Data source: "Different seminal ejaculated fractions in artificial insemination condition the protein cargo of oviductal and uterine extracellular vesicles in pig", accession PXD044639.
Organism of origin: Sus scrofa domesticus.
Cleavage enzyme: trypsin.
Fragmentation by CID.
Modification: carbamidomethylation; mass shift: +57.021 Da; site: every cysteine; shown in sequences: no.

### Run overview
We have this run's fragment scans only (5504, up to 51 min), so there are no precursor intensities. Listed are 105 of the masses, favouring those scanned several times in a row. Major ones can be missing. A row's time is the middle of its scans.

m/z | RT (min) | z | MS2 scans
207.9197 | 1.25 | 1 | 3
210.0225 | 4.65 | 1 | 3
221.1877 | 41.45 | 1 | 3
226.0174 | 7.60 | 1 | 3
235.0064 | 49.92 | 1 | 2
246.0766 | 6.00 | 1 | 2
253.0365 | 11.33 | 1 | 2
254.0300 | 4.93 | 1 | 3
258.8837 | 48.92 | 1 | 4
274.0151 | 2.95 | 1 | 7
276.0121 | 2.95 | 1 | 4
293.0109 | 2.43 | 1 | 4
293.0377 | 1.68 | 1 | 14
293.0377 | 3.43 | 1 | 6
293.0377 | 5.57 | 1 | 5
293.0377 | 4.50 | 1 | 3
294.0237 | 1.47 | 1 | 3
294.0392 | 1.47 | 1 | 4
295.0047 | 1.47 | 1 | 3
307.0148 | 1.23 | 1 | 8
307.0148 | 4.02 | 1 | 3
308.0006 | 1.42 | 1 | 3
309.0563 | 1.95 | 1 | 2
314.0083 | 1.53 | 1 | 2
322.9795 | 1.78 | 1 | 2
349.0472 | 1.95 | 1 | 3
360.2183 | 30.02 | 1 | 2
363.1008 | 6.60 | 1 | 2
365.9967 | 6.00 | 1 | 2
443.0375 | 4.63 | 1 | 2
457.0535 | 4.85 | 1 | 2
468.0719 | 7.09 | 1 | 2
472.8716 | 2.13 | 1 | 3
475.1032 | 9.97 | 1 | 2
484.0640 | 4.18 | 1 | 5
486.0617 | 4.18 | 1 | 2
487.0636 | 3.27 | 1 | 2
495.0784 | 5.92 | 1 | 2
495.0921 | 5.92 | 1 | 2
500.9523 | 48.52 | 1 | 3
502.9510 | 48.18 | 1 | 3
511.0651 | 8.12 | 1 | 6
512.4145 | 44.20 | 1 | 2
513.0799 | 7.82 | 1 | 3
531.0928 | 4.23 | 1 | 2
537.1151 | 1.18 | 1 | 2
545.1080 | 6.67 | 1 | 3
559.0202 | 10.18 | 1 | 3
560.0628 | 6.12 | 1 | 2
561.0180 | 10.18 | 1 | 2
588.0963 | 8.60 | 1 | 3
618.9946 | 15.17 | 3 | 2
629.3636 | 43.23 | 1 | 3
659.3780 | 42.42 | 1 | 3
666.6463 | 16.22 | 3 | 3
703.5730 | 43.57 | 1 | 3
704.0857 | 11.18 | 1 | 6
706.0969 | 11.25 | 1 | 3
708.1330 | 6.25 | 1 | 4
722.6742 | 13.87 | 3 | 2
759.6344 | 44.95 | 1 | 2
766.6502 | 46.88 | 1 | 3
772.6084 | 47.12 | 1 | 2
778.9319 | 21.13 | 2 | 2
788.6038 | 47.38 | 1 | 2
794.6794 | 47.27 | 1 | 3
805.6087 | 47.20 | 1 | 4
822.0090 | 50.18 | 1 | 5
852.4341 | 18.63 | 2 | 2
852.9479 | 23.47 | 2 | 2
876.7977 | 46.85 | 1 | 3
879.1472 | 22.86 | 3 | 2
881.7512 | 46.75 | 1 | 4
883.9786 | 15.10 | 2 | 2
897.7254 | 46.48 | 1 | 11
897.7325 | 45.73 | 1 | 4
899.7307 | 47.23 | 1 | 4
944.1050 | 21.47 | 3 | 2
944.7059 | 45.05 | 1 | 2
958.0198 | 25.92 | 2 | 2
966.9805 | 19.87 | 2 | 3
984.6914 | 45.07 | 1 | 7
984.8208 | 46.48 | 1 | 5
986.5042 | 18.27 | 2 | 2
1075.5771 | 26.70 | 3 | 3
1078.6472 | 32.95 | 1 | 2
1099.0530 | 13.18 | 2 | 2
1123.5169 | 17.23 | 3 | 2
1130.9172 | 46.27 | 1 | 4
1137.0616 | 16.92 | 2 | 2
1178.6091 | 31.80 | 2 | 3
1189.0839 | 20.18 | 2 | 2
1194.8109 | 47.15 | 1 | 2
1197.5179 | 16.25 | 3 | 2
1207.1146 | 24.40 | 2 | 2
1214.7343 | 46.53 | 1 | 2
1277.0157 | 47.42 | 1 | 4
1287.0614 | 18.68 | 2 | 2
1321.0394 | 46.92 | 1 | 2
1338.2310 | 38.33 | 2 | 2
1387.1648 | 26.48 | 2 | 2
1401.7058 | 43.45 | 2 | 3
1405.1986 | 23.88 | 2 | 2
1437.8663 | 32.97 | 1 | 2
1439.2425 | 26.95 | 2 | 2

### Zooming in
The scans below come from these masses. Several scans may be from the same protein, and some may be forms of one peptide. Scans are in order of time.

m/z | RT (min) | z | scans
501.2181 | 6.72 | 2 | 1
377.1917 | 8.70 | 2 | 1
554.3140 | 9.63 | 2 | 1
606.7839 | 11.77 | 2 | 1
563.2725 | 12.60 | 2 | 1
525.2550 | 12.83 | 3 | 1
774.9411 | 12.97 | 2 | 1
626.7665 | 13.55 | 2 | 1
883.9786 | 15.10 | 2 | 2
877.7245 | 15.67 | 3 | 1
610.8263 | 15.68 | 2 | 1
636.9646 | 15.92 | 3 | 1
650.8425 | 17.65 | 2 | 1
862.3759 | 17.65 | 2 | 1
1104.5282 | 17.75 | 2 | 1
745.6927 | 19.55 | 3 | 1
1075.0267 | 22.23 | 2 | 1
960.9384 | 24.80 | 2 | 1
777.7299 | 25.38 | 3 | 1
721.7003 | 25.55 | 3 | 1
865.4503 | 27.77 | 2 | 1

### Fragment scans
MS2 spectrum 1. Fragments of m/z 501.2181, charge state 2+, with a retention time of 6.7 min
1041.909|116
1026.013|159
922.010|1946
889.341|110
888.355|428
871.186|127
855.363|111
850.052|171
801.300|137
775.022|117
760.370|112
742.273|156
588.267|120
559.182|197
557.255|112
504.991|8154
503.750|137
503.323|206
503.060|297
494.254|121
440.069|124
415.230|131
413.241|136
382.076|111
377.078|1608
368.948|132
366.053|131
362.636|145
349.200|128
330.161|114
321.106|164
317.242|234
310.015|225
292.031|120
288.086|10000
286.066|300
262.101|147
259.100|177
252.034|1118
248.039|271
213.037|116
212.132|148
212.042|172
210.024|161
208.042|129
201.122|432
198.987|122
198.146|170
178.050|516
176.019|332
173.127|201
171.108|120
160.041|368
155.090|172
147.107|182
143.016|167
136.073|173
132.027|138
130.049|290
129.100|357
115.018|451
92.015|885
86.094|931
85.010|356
Match: LSELHCDQ (prob. 80%)
Peak labels: 86.09 immonium L/I; 130.05 y1-NH3; 173.13 a2; 201.12 b2; 262.10 y2; 330.16 b3; 559.18 y4; 801.30 y6; 855.36 b7; 888.36 y7

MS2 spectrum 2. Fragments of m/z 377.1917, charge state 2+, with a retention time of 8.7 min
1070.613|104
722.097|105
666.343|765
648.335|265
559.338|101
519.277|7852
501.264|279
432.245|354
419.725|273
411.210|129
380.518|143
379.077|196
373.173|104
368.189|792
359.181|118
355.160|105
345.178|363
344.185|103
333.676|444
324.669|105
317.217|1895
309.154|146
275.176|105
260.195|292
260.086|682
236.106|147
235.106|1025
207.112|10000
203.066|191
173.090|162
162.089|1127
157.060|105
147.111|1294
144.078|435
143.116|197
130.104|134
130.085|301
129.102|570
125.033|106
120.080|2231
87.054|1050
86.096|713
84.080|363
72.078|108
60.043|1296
Match: SFSDGLK (prob. 99%)
Peak labels: 60.04 immonium S; 84.08 immonium K-NH3; 86.10 immonium L/I; 120.08 immonium F; 129.10 y1-H2O; 130.09 y1-NH3; 130.10 y1-H2O M+1; 147.11 y1; 203.07 int SD; 207.11 a2; 235.11 b2; 260.09 int SDG; 260.20 y2; 317.22 y3; 324.67 y6-H2O^2+; 333.68 y6^2+; 368.19 p-H2O^2+; 373.17 int SDGL; 432.25 y4; 501.26 y5-H2O; 519.28 y5; 648.34 y6-H2O; 666.34 y6

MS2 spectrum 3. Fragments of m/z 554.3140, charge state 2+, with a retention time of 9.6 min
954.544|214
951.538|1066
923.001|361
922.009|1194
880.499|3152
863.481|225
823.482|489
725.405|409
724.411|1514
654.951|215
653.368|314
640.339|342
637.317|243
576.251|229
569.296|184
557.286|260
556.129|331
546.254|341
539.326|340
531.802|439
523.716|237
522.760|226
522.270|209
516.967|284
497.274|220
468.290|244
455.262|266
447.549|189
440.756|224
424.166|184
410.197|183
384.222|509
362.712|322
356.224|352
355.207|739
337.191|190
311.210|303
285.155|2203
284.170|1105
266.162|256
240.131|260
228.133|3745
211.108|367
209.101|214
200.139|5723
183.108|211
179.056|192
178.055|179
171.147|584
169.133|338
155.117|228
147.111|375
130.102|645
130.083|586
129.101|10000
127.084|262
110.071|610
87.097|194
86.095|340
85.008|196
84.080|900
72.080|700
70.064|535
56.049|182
Match: GVAGVANALAHK (prob. 99%)
Peak labels: 72.08 immonium V; 84.08 immonium K-NH3; 86.10 immonium L/I; 110.07 immonium H; 129.10 a2; 130.10 a2 M+1; 147.11 y1; 200.14 a3; 209.10 int AH; 228.13 b3; 266.16 y2-H2O; 284.17 y2; 285.16 b4; 355.21 y3; 362.71 y7^2+; 384.22 b5; 440.76 y9^2+; 455.26 b6; 468.29 y4; 539.33 y5; 569.30 b7; 640.34 b8; 653.37 y6; 724.41 y7; 823.48 y8; 863.48 y9-NH3; 880.50 y9; 951.54 y10

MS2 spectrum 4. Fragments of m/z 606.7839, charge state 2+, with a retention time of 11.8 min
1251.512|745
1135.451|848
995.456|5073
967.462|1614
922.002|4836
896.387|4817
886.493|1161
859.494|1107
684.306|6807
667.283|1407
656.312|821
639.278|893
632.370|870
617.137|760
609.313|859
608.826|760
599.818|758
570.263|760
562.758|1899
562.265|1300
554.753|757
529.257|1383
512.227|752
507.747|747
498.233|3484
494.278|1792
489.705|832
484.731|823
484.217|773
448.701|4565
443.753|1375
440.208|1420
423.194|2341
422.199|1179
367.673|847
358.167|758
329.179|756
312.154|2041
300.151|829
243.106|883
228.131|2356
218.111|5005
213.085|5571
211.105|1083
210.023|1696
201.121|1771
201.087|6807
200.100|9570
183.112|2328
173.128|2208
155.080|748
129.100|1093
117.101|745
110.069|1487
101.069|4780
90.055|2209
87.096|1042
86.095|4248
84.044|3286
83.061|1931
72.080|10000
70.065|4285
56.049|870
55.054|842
Match: LGHDFNPDVQA (prob. 99%)
Peak labels: 70.07 immonium P; 72.08 immonium V; 84.04 immonium Q-NH3; 86.10 immonium L/I; 90.06 y1; 101.07 immonium Q; 110.07 immonium H; 200.10 y2-H2O; 201.09 y2-NH3; 213.09 int PD; 218.11 y2; 300.15 y3-NH3; 312.15 int PDV; 423.19 b4; 448.70 b8^2+; 498.23 b9^2+; 512.23 y5-NH3; 529.26 y5; 562.27 b10^2+; 570.26 b5; 656.31 a6; 667.28 b6-NH3; 684.31 b6; 896.39 b8; 967.46 a9; 995.46 b9

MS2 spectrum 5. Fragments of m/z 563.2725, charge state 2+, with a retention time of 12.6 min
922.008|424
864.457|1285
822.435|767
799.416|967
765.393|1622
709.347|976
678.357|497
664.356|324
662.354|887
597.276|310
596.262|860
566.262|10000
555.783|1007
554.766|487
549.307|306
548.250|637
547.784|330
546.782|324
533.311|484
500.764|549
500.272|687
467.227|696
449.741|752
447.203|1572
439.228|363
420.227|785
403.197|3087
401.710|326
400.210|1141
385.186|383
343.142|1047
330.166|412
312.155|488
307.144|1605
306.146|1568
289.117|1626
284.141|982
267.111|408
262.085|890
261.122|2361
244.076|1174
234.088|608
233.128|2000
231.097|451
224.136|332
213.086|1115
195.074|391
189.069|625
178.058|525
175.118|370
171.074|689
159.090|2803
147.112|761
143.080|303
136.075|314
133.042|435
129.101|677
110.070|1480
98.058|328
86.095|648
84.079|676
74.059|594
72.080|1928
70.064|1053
Match: CTVSENFLR (prob. 85%)
Peak labels: 72.08 immonium V; 74.06 immonium T; 86.10 immonium L/I; 133.04 a1; 175.12 y1; 234.09 a2; 244.08 b2-H2O; 262.09 b2; 343.14 b3-H2O; 549.31 y4; 678.36 y5; 765.39 y6; 864.46 y7

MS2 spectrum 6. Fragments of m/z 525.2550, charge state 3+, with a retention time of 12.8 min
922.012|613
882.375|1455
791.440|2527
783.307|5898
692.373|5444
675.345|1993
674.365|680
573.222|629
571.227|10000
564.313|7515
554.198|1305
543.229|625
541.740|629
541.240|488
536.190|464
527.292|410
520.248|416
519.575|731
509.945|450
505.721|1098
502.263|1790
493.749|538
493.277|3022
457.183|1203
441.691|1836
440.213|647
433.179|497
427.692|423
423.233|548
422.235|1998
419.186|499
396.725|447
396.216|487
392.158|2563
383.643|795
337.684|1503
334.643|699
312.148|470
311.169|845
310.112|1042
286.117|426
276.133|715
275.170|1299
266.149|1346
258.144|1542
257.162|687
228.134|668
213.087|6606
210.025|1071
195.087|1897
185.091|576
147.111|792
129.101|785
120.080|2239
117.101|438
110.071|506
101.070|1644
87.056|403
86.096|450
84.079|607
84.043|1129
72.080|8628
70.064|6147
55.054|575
Match: GHDFNPDVQAAFQK (prob. 99%)
Peak labels: 70.06 immonium P; 72.08 immonium V; 84.04 immonium Q-NH3; 84.08 immonium K-NH3; 87.06 immonium N; 101.07 immonium Q; 110.07 immonium H; 120.08 immonium F; 129.10 y1-H2O; 147.11 y1; 185.09 int PD-CO; 195.09 b2; 213.09 int PD; 228.13 int VQ; 257.16 y2-H2O; 258.14 y2-NH3; 275.17 y2; 276.13 int FQ; 286.12 b5^2+; 310.11 b3; 334.64 b6^2+; 383.64 b7-NH3^2+; 392.16 b7^2+; 422.24 y3; 433.18 b8-NH3^2+; 440.21 int PDVQ; 441.69 b8^2+; 457.18 b4; 493.28 y4; 493.75 y9-NH3^2+; 502.26 y9^2+; 505.72 b9^2+; 519.58 p-NH3^3+; 541.24 b10^2+; 541.74 b10^2+ M+1; 543.23 a5; 554.20 b5-NH3; 564.31 y5; 571.23 b5; 675.35 y6-NH3; 692.37 y6; 783.31 b7; 791.44 y7; 882.38 b8

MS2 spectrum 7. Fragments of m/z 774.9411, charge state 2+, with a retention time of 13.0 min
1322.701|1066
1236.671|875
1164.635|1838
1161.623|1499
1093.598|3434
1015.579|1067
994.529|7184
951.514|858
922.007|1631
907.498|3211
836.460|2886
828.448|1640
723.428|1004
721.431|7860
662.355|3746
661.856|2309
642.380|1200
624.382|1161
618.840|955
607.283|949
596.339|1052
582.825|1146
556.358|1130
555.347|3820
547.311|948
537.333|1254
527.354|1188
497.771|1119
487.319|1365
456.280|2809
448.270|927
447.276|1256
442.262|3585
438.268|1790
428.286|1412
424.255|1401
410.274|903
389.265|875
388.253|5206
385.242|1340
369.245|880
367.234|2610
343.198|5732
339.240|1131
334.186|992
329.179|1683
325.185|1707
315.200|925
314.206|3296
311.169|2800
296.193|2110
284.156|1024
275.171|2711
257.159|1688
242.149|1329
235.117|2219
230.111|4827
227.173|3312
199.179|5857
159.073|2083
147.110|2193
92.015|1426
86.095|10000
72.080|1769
Match: LLSAAVSADPHVIQK (prob. 99%)
Peak labels: 72.08 immonium V; 86.10 immonium L/I; 147.11 y1; 199.18 a2; 227.17 b2; 230.11 int SAA; 235.12 int PH; 242.15 int IQ; 257.16 y2-H2O; 275.17 y2; 296.19 b3-H2O; 314.21 b3; 329.18 int SAAV; 334.19 int PHV; 343.20 int LSAA; 367.23 b4-H2O; 385.24 b4; 388.25 y3; 428.29 a5; 438.27 b5-H2O; 456.28 b5; 487.32 y4; 497.77 y9^2+; 527.35 a6; 537.33 b6-H2O; 555.35 b6; 582.83 y11^2+; 624.38 y5; 642.38 b7; 661.86 y13^2+; 721.43 y6; 828.45 b9; 836.46 y7; 907.50 y8; 994.53 y9; 1093.60 y10; 1161.62 b12; 1164.64 y11; 1322.70 y13

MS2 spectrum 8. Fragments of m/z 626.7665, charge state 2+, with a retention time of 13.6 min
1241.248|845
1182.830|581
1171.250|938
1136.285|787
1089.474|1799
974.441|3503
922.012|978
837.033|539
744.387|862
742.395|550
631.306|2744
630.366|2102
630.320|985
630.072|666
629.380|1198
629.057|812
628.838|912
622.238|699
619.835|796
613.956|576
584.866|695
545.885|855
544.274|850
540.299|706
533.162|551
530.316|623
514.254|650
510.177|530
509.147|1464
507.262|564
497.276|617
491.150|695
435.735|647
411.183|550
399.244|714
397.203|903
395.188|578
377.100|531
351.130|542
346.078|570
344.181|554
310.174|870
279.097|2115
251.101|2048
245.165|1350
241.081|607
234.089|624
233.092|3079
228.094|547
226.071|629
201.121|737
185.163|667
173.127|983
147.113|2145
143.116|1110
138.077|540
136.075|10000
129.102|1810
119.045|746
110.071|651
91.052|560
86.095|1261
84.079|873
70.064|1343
Match: YDDDISFSYK (prob. 99%)
Peak labels: 84.08 immonium K-NH3; 86.10 immonium L/I; 129.10 y1-H2O; 136.08 immonium Y; 147.11 y1; 173.13 int IS-CO; 201.12 int IS; 251.10 a2; 279.10 b2; 310.17 y2; 397.20 y3; 509.15 b4; 544.27 y4; 622.24 b5; 631.31 y5; 744.39 y6; 974.44 y8; 1089.47 y9

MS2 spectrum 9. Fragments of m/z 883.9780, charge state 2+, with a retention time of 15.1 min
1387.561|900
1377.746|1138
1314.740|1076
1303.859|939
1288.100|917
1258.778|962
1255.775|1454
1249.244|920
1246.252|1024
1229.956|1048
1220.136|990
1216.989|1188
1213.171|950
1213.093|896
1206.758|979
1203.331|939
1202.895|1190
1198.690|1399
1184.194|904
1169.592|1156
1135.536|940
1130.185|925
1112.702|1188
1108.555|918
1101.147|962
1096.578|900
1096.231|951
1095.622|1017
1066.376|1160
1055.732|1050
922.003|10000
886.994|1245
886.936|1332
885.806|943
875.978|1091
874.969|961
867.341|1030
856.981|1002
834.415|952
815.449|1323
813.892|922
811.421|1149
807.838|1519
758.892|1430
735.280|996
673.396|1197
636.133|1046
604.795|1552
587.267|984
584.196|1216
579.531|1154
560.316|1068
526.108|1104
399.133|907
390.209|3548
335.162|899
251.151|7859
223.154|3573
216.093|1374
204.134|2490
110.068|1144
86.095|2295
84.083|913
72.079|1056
Match: HLSAEEKEAVLGLWGK (prob. 45%)
Peak labels: 72.08 immonium V; 86.10 immonium L/I; 204.13 y2; 223.15 a2; 251.15 b2; 390.21 y3; 560.32 y5; 673.40 y6; 758.89 y14^2+; 815.45 y15^2+; 874.97 p-H2O^2+; 1377.75 b13

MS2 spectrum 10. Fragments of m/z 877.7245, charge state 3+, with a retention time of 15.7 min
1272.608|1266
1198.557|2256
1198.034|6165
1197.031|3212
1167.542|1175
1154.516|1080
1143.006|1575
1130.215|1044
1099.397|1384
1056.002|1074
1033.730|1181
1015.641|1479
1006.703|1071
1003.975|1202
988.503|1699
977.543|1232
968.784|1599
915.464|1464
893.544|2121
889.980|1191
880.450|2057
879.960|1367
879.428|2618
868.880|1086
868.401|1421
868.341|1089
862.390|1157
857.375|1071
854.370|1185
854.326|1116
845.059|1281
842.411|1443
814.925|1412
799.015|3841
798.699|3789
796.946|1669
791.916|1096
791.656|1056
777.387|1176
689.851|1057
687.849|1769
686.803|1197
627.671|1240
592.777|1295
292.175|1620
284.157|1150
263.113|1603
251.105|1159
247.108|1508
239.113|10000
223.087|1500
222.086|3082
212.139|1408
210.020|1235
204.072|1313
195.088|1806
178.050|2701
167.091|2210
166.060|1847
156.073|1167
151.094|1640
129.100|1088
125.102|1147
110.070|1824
Match: THPGGPGSDLAGFFHPDGPEYSSSSK (prob. 60%)
Peak labels: 110.07 immonium H; 239.11 b2; 1197.03 y24^2+

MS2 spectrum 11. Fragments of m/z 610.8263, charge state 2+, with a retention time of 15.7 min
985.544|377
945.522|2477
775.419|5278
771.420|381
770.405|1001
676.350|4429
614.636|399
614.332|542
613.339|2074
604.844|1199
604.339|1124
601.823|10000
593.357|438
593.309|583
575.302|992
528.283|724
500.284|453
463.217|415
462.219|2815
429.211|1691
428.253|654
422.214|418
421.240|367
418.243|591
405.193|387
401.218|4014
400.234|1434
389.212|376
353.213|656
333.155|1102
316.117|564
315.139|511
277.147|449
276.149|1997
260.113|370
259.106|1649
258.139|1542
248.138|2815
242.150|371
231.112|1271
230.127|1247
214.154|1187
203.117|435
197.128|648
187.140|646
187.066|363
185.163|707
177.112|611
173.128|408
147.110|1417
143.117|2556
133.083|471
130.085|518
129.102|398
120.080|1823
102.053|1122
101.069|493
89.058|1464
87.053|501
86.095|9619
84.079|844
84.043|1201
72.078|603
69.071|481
Match: QFGIVTIGEEK (prob. 99%)
Peak labels: 86.10 immonium L/I; 120.08 immonium F; 129.10 y1-H2O; 130.09 y1-NH3; 147.11 y1; 248.14 a2; 259.11 b2-NH3; 333.16 b3; 405.19 y3; 429.21 b4-NH3; 462.22 y4; 528.28 b5-NH3; 575.30 y5; 601.82 p-H2O^2+; 676.35 y6; 775.42 y7

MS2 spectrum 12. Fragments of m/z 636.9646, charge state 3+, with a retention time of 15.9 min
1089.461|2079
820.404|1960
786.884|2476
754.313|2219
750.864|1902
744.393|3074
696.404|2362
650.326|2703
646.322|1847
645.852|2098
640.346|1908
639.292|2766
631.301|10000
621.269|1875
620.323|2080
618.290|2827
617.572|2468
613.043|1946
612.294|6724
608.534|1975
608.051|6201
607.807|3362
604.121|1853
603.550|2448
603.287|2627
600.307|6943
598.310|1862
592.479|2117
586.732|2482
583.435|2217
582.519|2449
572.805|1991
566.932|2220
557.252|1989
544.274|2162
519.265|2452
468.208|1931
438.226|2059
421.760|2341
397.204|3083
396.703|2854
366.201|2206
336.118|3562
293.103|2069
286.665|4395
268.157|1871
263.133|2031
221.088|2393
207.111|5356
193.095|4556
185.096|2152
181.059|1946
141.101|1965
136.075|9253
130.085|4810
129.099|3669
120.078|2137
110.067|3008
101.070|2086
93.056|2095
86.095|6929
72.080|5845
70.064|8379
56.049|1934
Relative to scan 8, the neutral mass is about 656.35 Da heavier. Shared peaks include scan 8's y3, y4, y5, y6 and y9.
Match: GKEWVGYDDDISFSYK (prob. 90%)
Peak labels: 72.08 immonium V; 86.10 immonium L/I; 120.08 immonium F; 129.10 y1-H2O; 130.09 y1-NH3; 136.08 immonium Y; 336.12 int GYD; 397.20 y3; 468.21 b8^2+; 544.27 y4; 600.31 b5; 631.30 y5; 744.39 y6; 820.40 b7; 1089.46 y9

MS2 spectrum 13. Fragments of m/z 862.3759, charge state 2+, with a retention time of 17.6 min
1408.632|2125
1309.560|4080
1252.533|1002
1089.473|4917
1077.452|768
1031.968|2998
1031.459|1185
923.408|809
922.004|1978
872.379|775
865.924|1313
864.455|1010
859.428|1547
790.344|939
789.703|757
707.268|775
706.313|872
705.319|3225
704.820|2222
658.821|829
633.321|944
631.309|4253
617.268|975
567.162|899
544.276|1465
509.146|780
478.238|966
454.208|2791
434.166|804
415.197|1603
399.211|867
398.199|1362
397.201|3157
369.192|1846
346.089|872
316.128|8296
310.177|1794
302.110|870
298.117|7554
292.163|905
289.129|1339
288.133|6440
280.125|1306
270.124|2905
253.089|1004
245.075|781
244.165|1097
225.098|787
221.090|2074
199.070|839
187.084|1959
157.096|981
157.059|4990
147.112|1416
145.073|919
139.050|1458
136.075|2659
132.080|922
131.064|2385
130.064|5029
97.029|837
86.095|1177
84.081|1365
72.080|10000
Against scan 12, this peptide measures about 185.13 Da lighter. Recurring here: that scan's y3, y4, y5 and y9.
Match: EWVGYDDDISFSYK (prob. 99%)
Peak labels: 72.08 immonium V; 84.08 immonium K-NH3; 86.10 immonium L/I; 136.08 immonium Y; 147.11 y1; 157.10 int VG; 221.09 int GY; 288.13 a2; 292.16 y2-H2O; 298.12 b2-H2O; 310.18 y2; 316.13 b2; 346.09 int DDD; 397.20 y3; 415.20 b3; 454.21 b4-H2O; 544.28 y4; 617.27 b5-H2O; 631.31 y5; 704.82 y12^2+; 705.32 y12^2+ M+1; 859.43 y7; 1089.47 y9; 1252.53 y10; 1309.56 y11; 1408.63 y12

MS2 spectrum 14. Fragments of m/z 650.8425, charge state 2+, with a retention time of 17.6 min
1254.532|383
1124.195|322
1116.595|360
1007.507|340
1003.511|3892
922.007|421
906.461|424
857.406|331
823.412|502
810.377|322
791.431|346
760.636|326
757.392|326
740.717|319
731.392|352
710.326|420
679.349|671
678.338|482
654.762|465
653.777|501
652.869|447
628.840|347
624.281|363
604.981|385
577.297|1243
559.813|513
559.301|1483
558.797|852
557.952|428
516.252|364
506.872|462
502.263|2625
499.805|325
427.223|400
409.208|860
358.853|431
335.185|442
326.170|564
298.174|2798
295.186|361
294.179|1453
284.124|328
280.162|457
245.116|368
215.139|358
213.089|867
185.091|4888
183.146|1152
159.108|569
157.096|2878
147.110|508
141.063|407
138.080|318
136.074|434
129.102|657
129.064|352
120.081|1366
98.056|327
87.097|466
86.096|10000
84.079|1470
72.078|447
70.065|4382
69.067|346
Match: SPLPDITPADFK (prob. 99%)
Peak labels: 70.07 immonium P; 84.08 immonium K-NH3; 86.10 immonium L/I; 87.10 immonium L/I M+1; 120.08 immonium F; 129.10 y1-H2O; 157.10 a2; 185.09 b2; 213.09 int PD; 215.14 int IT; 280.16 b3-H2O; 284.12 int PAD; 294.18 y2; 298.17 b3; 326.17 int LPD; 409.21 y3; 502.26 y9^2+; 558.80 y10^2+; 577.30 y5; 678.34 y6; 791.43 y7; 906.46 y8; 1003.51 y9; 1007.51 b10; 1116.60 y10

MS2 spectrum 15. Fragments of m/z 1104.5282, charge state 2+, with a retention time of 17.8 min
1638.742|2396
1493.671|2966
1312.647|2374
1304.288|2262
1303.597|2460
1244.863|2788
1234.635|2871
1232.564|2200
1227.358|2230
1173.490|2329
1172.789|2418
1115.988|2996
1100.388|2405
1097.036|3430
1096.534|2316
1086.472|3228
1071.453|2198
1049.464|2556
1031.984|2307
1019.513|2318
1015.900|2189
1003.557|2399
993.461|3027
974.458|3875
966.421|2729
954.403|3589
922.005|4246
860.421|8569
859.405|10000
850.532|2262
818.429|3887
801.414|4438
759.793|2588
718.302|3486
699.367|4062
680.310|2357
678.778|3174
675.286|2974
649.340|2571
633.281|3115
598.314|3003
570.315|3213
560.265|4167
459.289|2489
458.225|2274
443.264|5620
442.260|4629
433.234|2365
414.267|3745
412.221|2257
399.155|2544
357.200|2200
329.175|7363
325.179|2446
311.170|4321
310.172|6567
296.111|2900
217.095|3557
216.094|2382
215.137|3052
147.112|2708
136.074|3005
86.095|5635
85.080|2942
Match: ITNLQFTSSLEDPTTSYYK (prob. 99%)
Peak labels: 86.10 immonium L/I; 136.07 immonium Y; 147.11 y1; 215.14 b2; 310.17 y2; 311.17 b3-H2O; 329.18 b3; 414.27 a4; 442.26 b4; 560.27 y4; 570.32 b5; 699.37 b6-H2O; 801.41 b7-NH3; 818.43 b7; 859.41 y7; 974.46 y8; 1086.47 y9-NH3; 1234.64 b11; 1303.60 y11; 1638.74 y14

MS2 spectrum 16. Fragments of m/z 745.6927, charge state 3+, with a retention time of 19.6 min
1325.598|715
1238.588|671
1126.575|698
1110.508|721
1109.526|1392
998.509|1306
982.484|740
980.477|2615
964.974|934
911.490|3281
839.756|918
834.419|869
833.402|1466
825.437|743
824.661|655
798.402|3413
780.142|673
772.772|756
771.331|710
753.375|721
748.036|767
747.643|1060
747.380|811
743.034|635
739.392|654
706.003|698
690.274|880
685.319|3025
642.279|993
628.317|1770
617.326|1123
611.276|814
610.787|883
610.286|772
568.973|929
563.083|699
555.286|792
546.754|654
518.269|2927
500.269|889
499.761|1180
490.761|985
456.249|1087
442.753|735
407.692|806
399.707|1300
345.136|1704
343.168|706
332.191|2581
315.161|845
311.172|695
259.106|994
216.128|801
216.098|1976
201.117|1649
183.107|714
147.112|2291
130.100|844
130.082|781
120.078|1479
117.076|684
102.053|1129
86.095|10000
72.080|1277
Match: RQEEAALISQEFSEVWGQK (prob. 99%)
Peak labels: 72.08 immonium V; 86.10 immonium L/I; 102.05 immonium E; 120.08 immonium F; 147.11 y1; 216.10 int SQ; 315.16 y3-NH3; 332.19 y3; 343.17 b6^2+; 345.14 int SQE; 399.71 b7^2+; 456.25 b8^2+; 490.76 b9-H2O^2+; 499.76 b9^2+; 518.27 y4; 546.75 y9-NH3^2+; 555.29 b10-NH3^2+; 610.29 y10-H2O^2+; 610.79 y10-NH3^2+; 617.33 y5; 628.32 b11^2+; 685.32 b6; 798.40 b7; 833.40 y7; 911.49 b8; 980.48 y8; 998.51 b9; 1109.53 y9; 1126.58 b10; 1238.59 b11-NH3

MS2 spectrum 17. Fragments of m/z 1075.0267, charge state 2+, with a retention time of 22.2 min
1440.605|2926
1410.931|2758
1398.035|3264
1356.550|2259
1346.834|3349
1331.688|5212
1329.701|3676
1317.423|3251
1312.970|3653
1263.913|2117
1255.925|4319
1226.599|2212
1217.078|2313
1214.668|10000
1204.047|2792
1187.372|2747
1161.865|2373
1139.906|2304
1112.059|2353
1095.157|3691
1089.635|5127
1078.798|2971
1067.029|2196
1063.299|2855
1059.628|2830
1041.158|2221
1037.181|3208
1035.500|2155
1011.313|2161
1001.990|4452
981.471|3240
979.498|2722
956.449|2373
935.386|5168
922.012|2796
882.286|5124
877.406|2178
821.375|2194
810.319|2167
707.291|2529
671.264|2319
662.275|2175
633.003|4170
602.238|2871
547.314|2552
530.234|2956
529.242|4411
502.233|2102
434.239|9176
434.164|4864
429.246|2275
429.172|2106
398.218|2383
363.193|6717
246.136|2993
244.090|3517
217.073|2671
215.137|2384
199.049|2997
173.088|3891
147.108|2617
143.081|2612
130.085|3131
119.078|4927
Match: TATCWSLDPELTNILATSR (prob. 90%)
Peak labels: 173.09 b2; 363.19 y3; 434.16 b4; 434.24 y4; 547.31 y5; 602.24 b5-H2O; 707.29 b6; 935.39 b8; 1214.67 y11; 1329.70 y12

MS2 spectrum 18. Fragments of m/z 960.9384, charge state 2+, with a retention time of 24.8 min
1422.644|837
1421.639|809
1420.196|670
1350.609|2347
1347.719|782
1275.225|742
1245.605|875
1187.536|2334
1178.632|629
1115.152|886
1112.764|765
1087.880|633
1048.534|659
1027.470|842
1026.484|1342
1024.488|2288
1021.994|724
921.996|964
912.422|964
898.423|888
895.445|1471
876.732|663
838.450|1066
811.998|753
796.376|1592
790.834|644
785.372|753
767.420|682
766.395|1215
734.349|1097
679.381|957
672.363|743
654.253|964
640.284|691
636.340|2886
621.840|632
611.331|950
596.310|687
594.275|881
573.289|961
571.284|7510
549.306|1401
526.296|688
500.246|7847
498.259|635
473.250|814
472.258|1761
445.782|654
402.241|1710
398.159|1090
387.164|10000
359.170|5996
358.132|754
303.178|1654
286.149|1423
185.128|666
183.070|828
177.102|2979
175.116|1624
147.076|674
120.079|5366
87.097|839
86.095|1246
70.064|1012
Match: (-17.03)-QAGFLAYYEVCSFVQR (prob. 99%)
Peak labels: 86.10 immonium L/I; 120.08 immonium F; 175.12 y1; 185.13 int LA; 286.15 y2-NH3; 303.18 y2; 359.17 a4; 387.16 b4; 402.24 y3; 500.25 b5; 549.31 y4; 571.28 b6; 594.28 y9^2+; 636.34 y5; 734.35 b7; 796.38 y6; 895.45 y7; 1024.49 y8; 1187.54 y9; 1350.61 y10; 1421.64 y11; 1422.64 y11 M+1

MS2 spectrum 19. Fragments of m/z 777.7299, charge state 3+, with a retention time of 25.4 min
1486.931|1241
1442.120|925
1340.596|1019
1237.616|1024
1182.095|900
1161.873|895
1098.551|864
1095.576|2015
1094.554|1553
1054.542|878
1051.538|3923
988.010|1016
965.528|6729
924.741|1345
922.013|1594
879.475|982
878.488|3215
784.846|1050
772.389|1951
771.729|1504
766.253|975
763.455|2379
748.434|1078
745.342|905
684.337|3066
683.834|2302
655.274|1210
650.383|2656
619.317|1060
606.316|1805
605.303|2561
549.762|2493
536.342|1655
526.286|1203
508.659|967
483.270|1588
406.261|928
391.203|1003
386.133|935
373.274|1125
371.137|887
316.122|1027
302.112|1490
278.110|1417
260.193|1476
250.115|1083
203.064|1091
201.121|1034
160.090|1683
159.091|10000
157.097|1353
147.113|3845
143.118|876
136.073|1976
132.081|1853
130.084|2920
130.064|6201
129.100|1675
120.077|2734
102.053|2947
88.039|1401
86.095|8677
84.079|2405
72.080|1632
Match: IGLLDHVTSDWESDINYLLK (prob. 99%)
Peak labels: 72.08 immonium V; 86.10 immonium L/I; 88.04 immonium D; 129.10 y1-H2O; 130.08 y1-NH3; 136.07 immonium Y; 143.12 a2; 147.11 y1; 159.09 immonium W; 201.12 int VT; 203.06 int SD; 260.19 y2; 278.11 int NY; 302.11 int DW; 373.27 y3; 483.27 y8^2+; 536.34 y4; 619.32 b11^2+; 650.38 y5; 683.83 b12^2+; 684.34 b12^2+ M+1; 748.43 b7; 771.73 p-H2O^3+; 878.49 y7; 965.53 y8; 1051.54 b10; 1094.55 y9; 1237.62 b11

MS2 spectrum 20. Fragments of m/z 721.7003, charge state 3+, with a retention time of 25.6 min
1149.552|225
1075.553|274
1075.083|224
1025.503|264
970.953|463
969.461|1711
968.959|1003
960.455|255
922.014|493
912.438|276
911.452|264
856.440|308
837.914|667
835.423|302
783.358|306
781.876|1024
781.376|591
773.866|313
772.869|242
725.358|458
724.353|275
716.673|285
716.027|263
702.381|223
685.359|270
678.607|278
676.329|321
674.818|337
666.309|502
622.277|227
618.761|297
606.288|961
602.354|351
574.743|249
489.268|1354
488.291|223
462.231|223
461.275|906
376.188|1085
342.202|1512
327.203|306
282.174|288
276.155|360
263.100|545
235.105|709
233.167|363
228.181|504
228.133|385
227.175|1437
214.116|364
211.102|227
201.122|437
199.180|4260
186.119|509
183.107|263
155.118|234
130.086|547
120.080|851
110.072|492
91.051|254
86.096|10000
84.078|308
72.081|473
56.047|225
Match: unknown

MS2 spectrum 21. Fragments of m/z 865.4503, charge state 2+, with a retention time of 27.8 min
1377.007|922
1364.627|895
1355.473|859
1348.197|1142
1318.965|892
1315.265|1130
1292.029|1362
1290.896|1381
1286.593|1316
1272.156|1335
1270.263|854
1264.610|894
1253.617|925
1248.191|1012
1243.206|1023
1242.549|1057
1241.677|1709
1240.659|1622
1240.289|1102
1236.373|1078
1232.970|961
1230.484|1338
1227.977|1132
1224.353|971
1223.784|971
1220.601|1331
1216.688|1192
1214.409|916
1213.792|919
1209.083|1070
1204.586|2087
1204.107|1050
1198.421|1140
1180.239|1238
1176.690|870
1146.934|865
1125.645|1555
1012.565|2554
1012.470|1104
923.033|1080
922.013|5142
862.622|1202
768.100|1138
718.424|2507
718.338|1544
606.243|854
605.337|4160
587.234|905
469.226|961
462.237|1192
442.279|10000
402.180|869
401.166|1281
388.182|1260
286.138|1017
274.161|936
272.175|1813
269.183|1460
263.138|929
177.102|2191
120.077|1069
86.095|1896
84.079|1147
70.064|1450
Match: GFDGLDLFFLYPGLR (prob. 90%)
Peak labels: 70.06 immonium P; 86.10 immonium L/I; 177.10 a2; 286.14 int DGL; 401.17 int DGLD; 442.28 y4; 587.23 b6-H2O; 605.34 y5; 718.34 b7; 718.42 y6; 1012.47 b9; 1012.57 y8; 1125.65 y9; 1240.66 y10

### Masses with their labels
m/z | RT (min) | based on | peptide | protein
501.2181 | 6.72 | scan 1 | LSELHCDQ (uncertain) | HBB (or a close relative), if the peptide is right
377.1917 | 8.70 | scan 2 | SFSDGLK | HBB (or a close relative)
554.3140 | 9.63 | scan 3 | GVAGVANALAHK | a variant or close relative of HBB
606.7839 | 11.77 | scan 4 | LGHDFNPDVQA | HBB (or a close relative)
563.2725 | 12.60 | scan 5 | CTVSENFLR | GPM6A
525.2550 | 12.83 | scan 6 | GHDFNPDVQAAFQK | HBB (or a close relative)
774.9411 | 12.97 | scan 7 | LLSAAVSADPHVIQK | OVGP1
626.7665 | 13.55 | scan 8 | YDDDISFSYK | OVGP1
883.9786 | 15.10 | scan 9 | HLSAEEKEAVLGLWGK (only a guess) | HBB (or a close relative), if the peptide is right
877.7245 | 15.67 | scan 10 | THPGGPGSDLAGFFHPDGPEYSSSSK (uncertain) | Fibrinogen alpha chain (A0A8D1JIP8), if the peptide is right
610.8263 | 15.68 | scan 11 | QFGIVTIGEEK | GPM6A
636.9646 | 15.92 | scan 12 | GKEWVGYDDDISFSYK | OVGP1
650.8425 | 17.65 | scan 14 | SPLPDITPADFK | Fibrinogen alpha chain (A0A8D1JIP8)
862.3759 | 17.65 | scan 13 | EWVGYDDDISFSYK | OVGP1
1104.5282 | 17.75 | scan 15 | ITNLQFTSSLEDPTTSYYK | Mucin-1 (A0A8D1QS95)
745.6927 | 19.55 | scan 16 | RQEEAALISQEFSEVWGQK | ACE
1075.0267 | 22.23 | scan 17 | TATCWSLDPELTNILATSR | ACE
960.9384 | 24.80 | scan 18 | (-17.03)-QAGFLAYYEVCSFVQR | OVGP1
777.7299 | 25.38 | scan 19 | IGLLDHVTSDWESDINYLLK | ACE
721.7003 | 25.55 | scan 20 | unlabelled | -
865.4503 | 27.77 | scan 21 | GFDGLDLFFLYPGLR | OVGP1

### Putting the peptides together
- Scans 2, 3, 4 and 6: 4 peptides of Hemoglobin subunit beta (HBB, P02067) or of its close relatives. Scans 1 and 9 may belong here too.
- Scans 5 and 11: 2 peptides of Neuronal membrane glycoprotein M6-a (GPM6A, A0A4X1VXW8). These scans cover residues 212-222 and 225-233 of its 311 residues.
- Scans 7, 8, 12, 13, 18 and 21: 6 peptides of Oviduct-specific glycoprotein (OVGP1, Q28990). These scans cover residues 132-146, 180-194, 293-308 and 325-340 of its 527 residues.
- Scans 16, 17 and 19: 3 peptides of Angiotensin-converting enzyme (ACE, F1RRW5). These scans cover residues 86-104, 166-184 and 441-460 of its 1309 residues.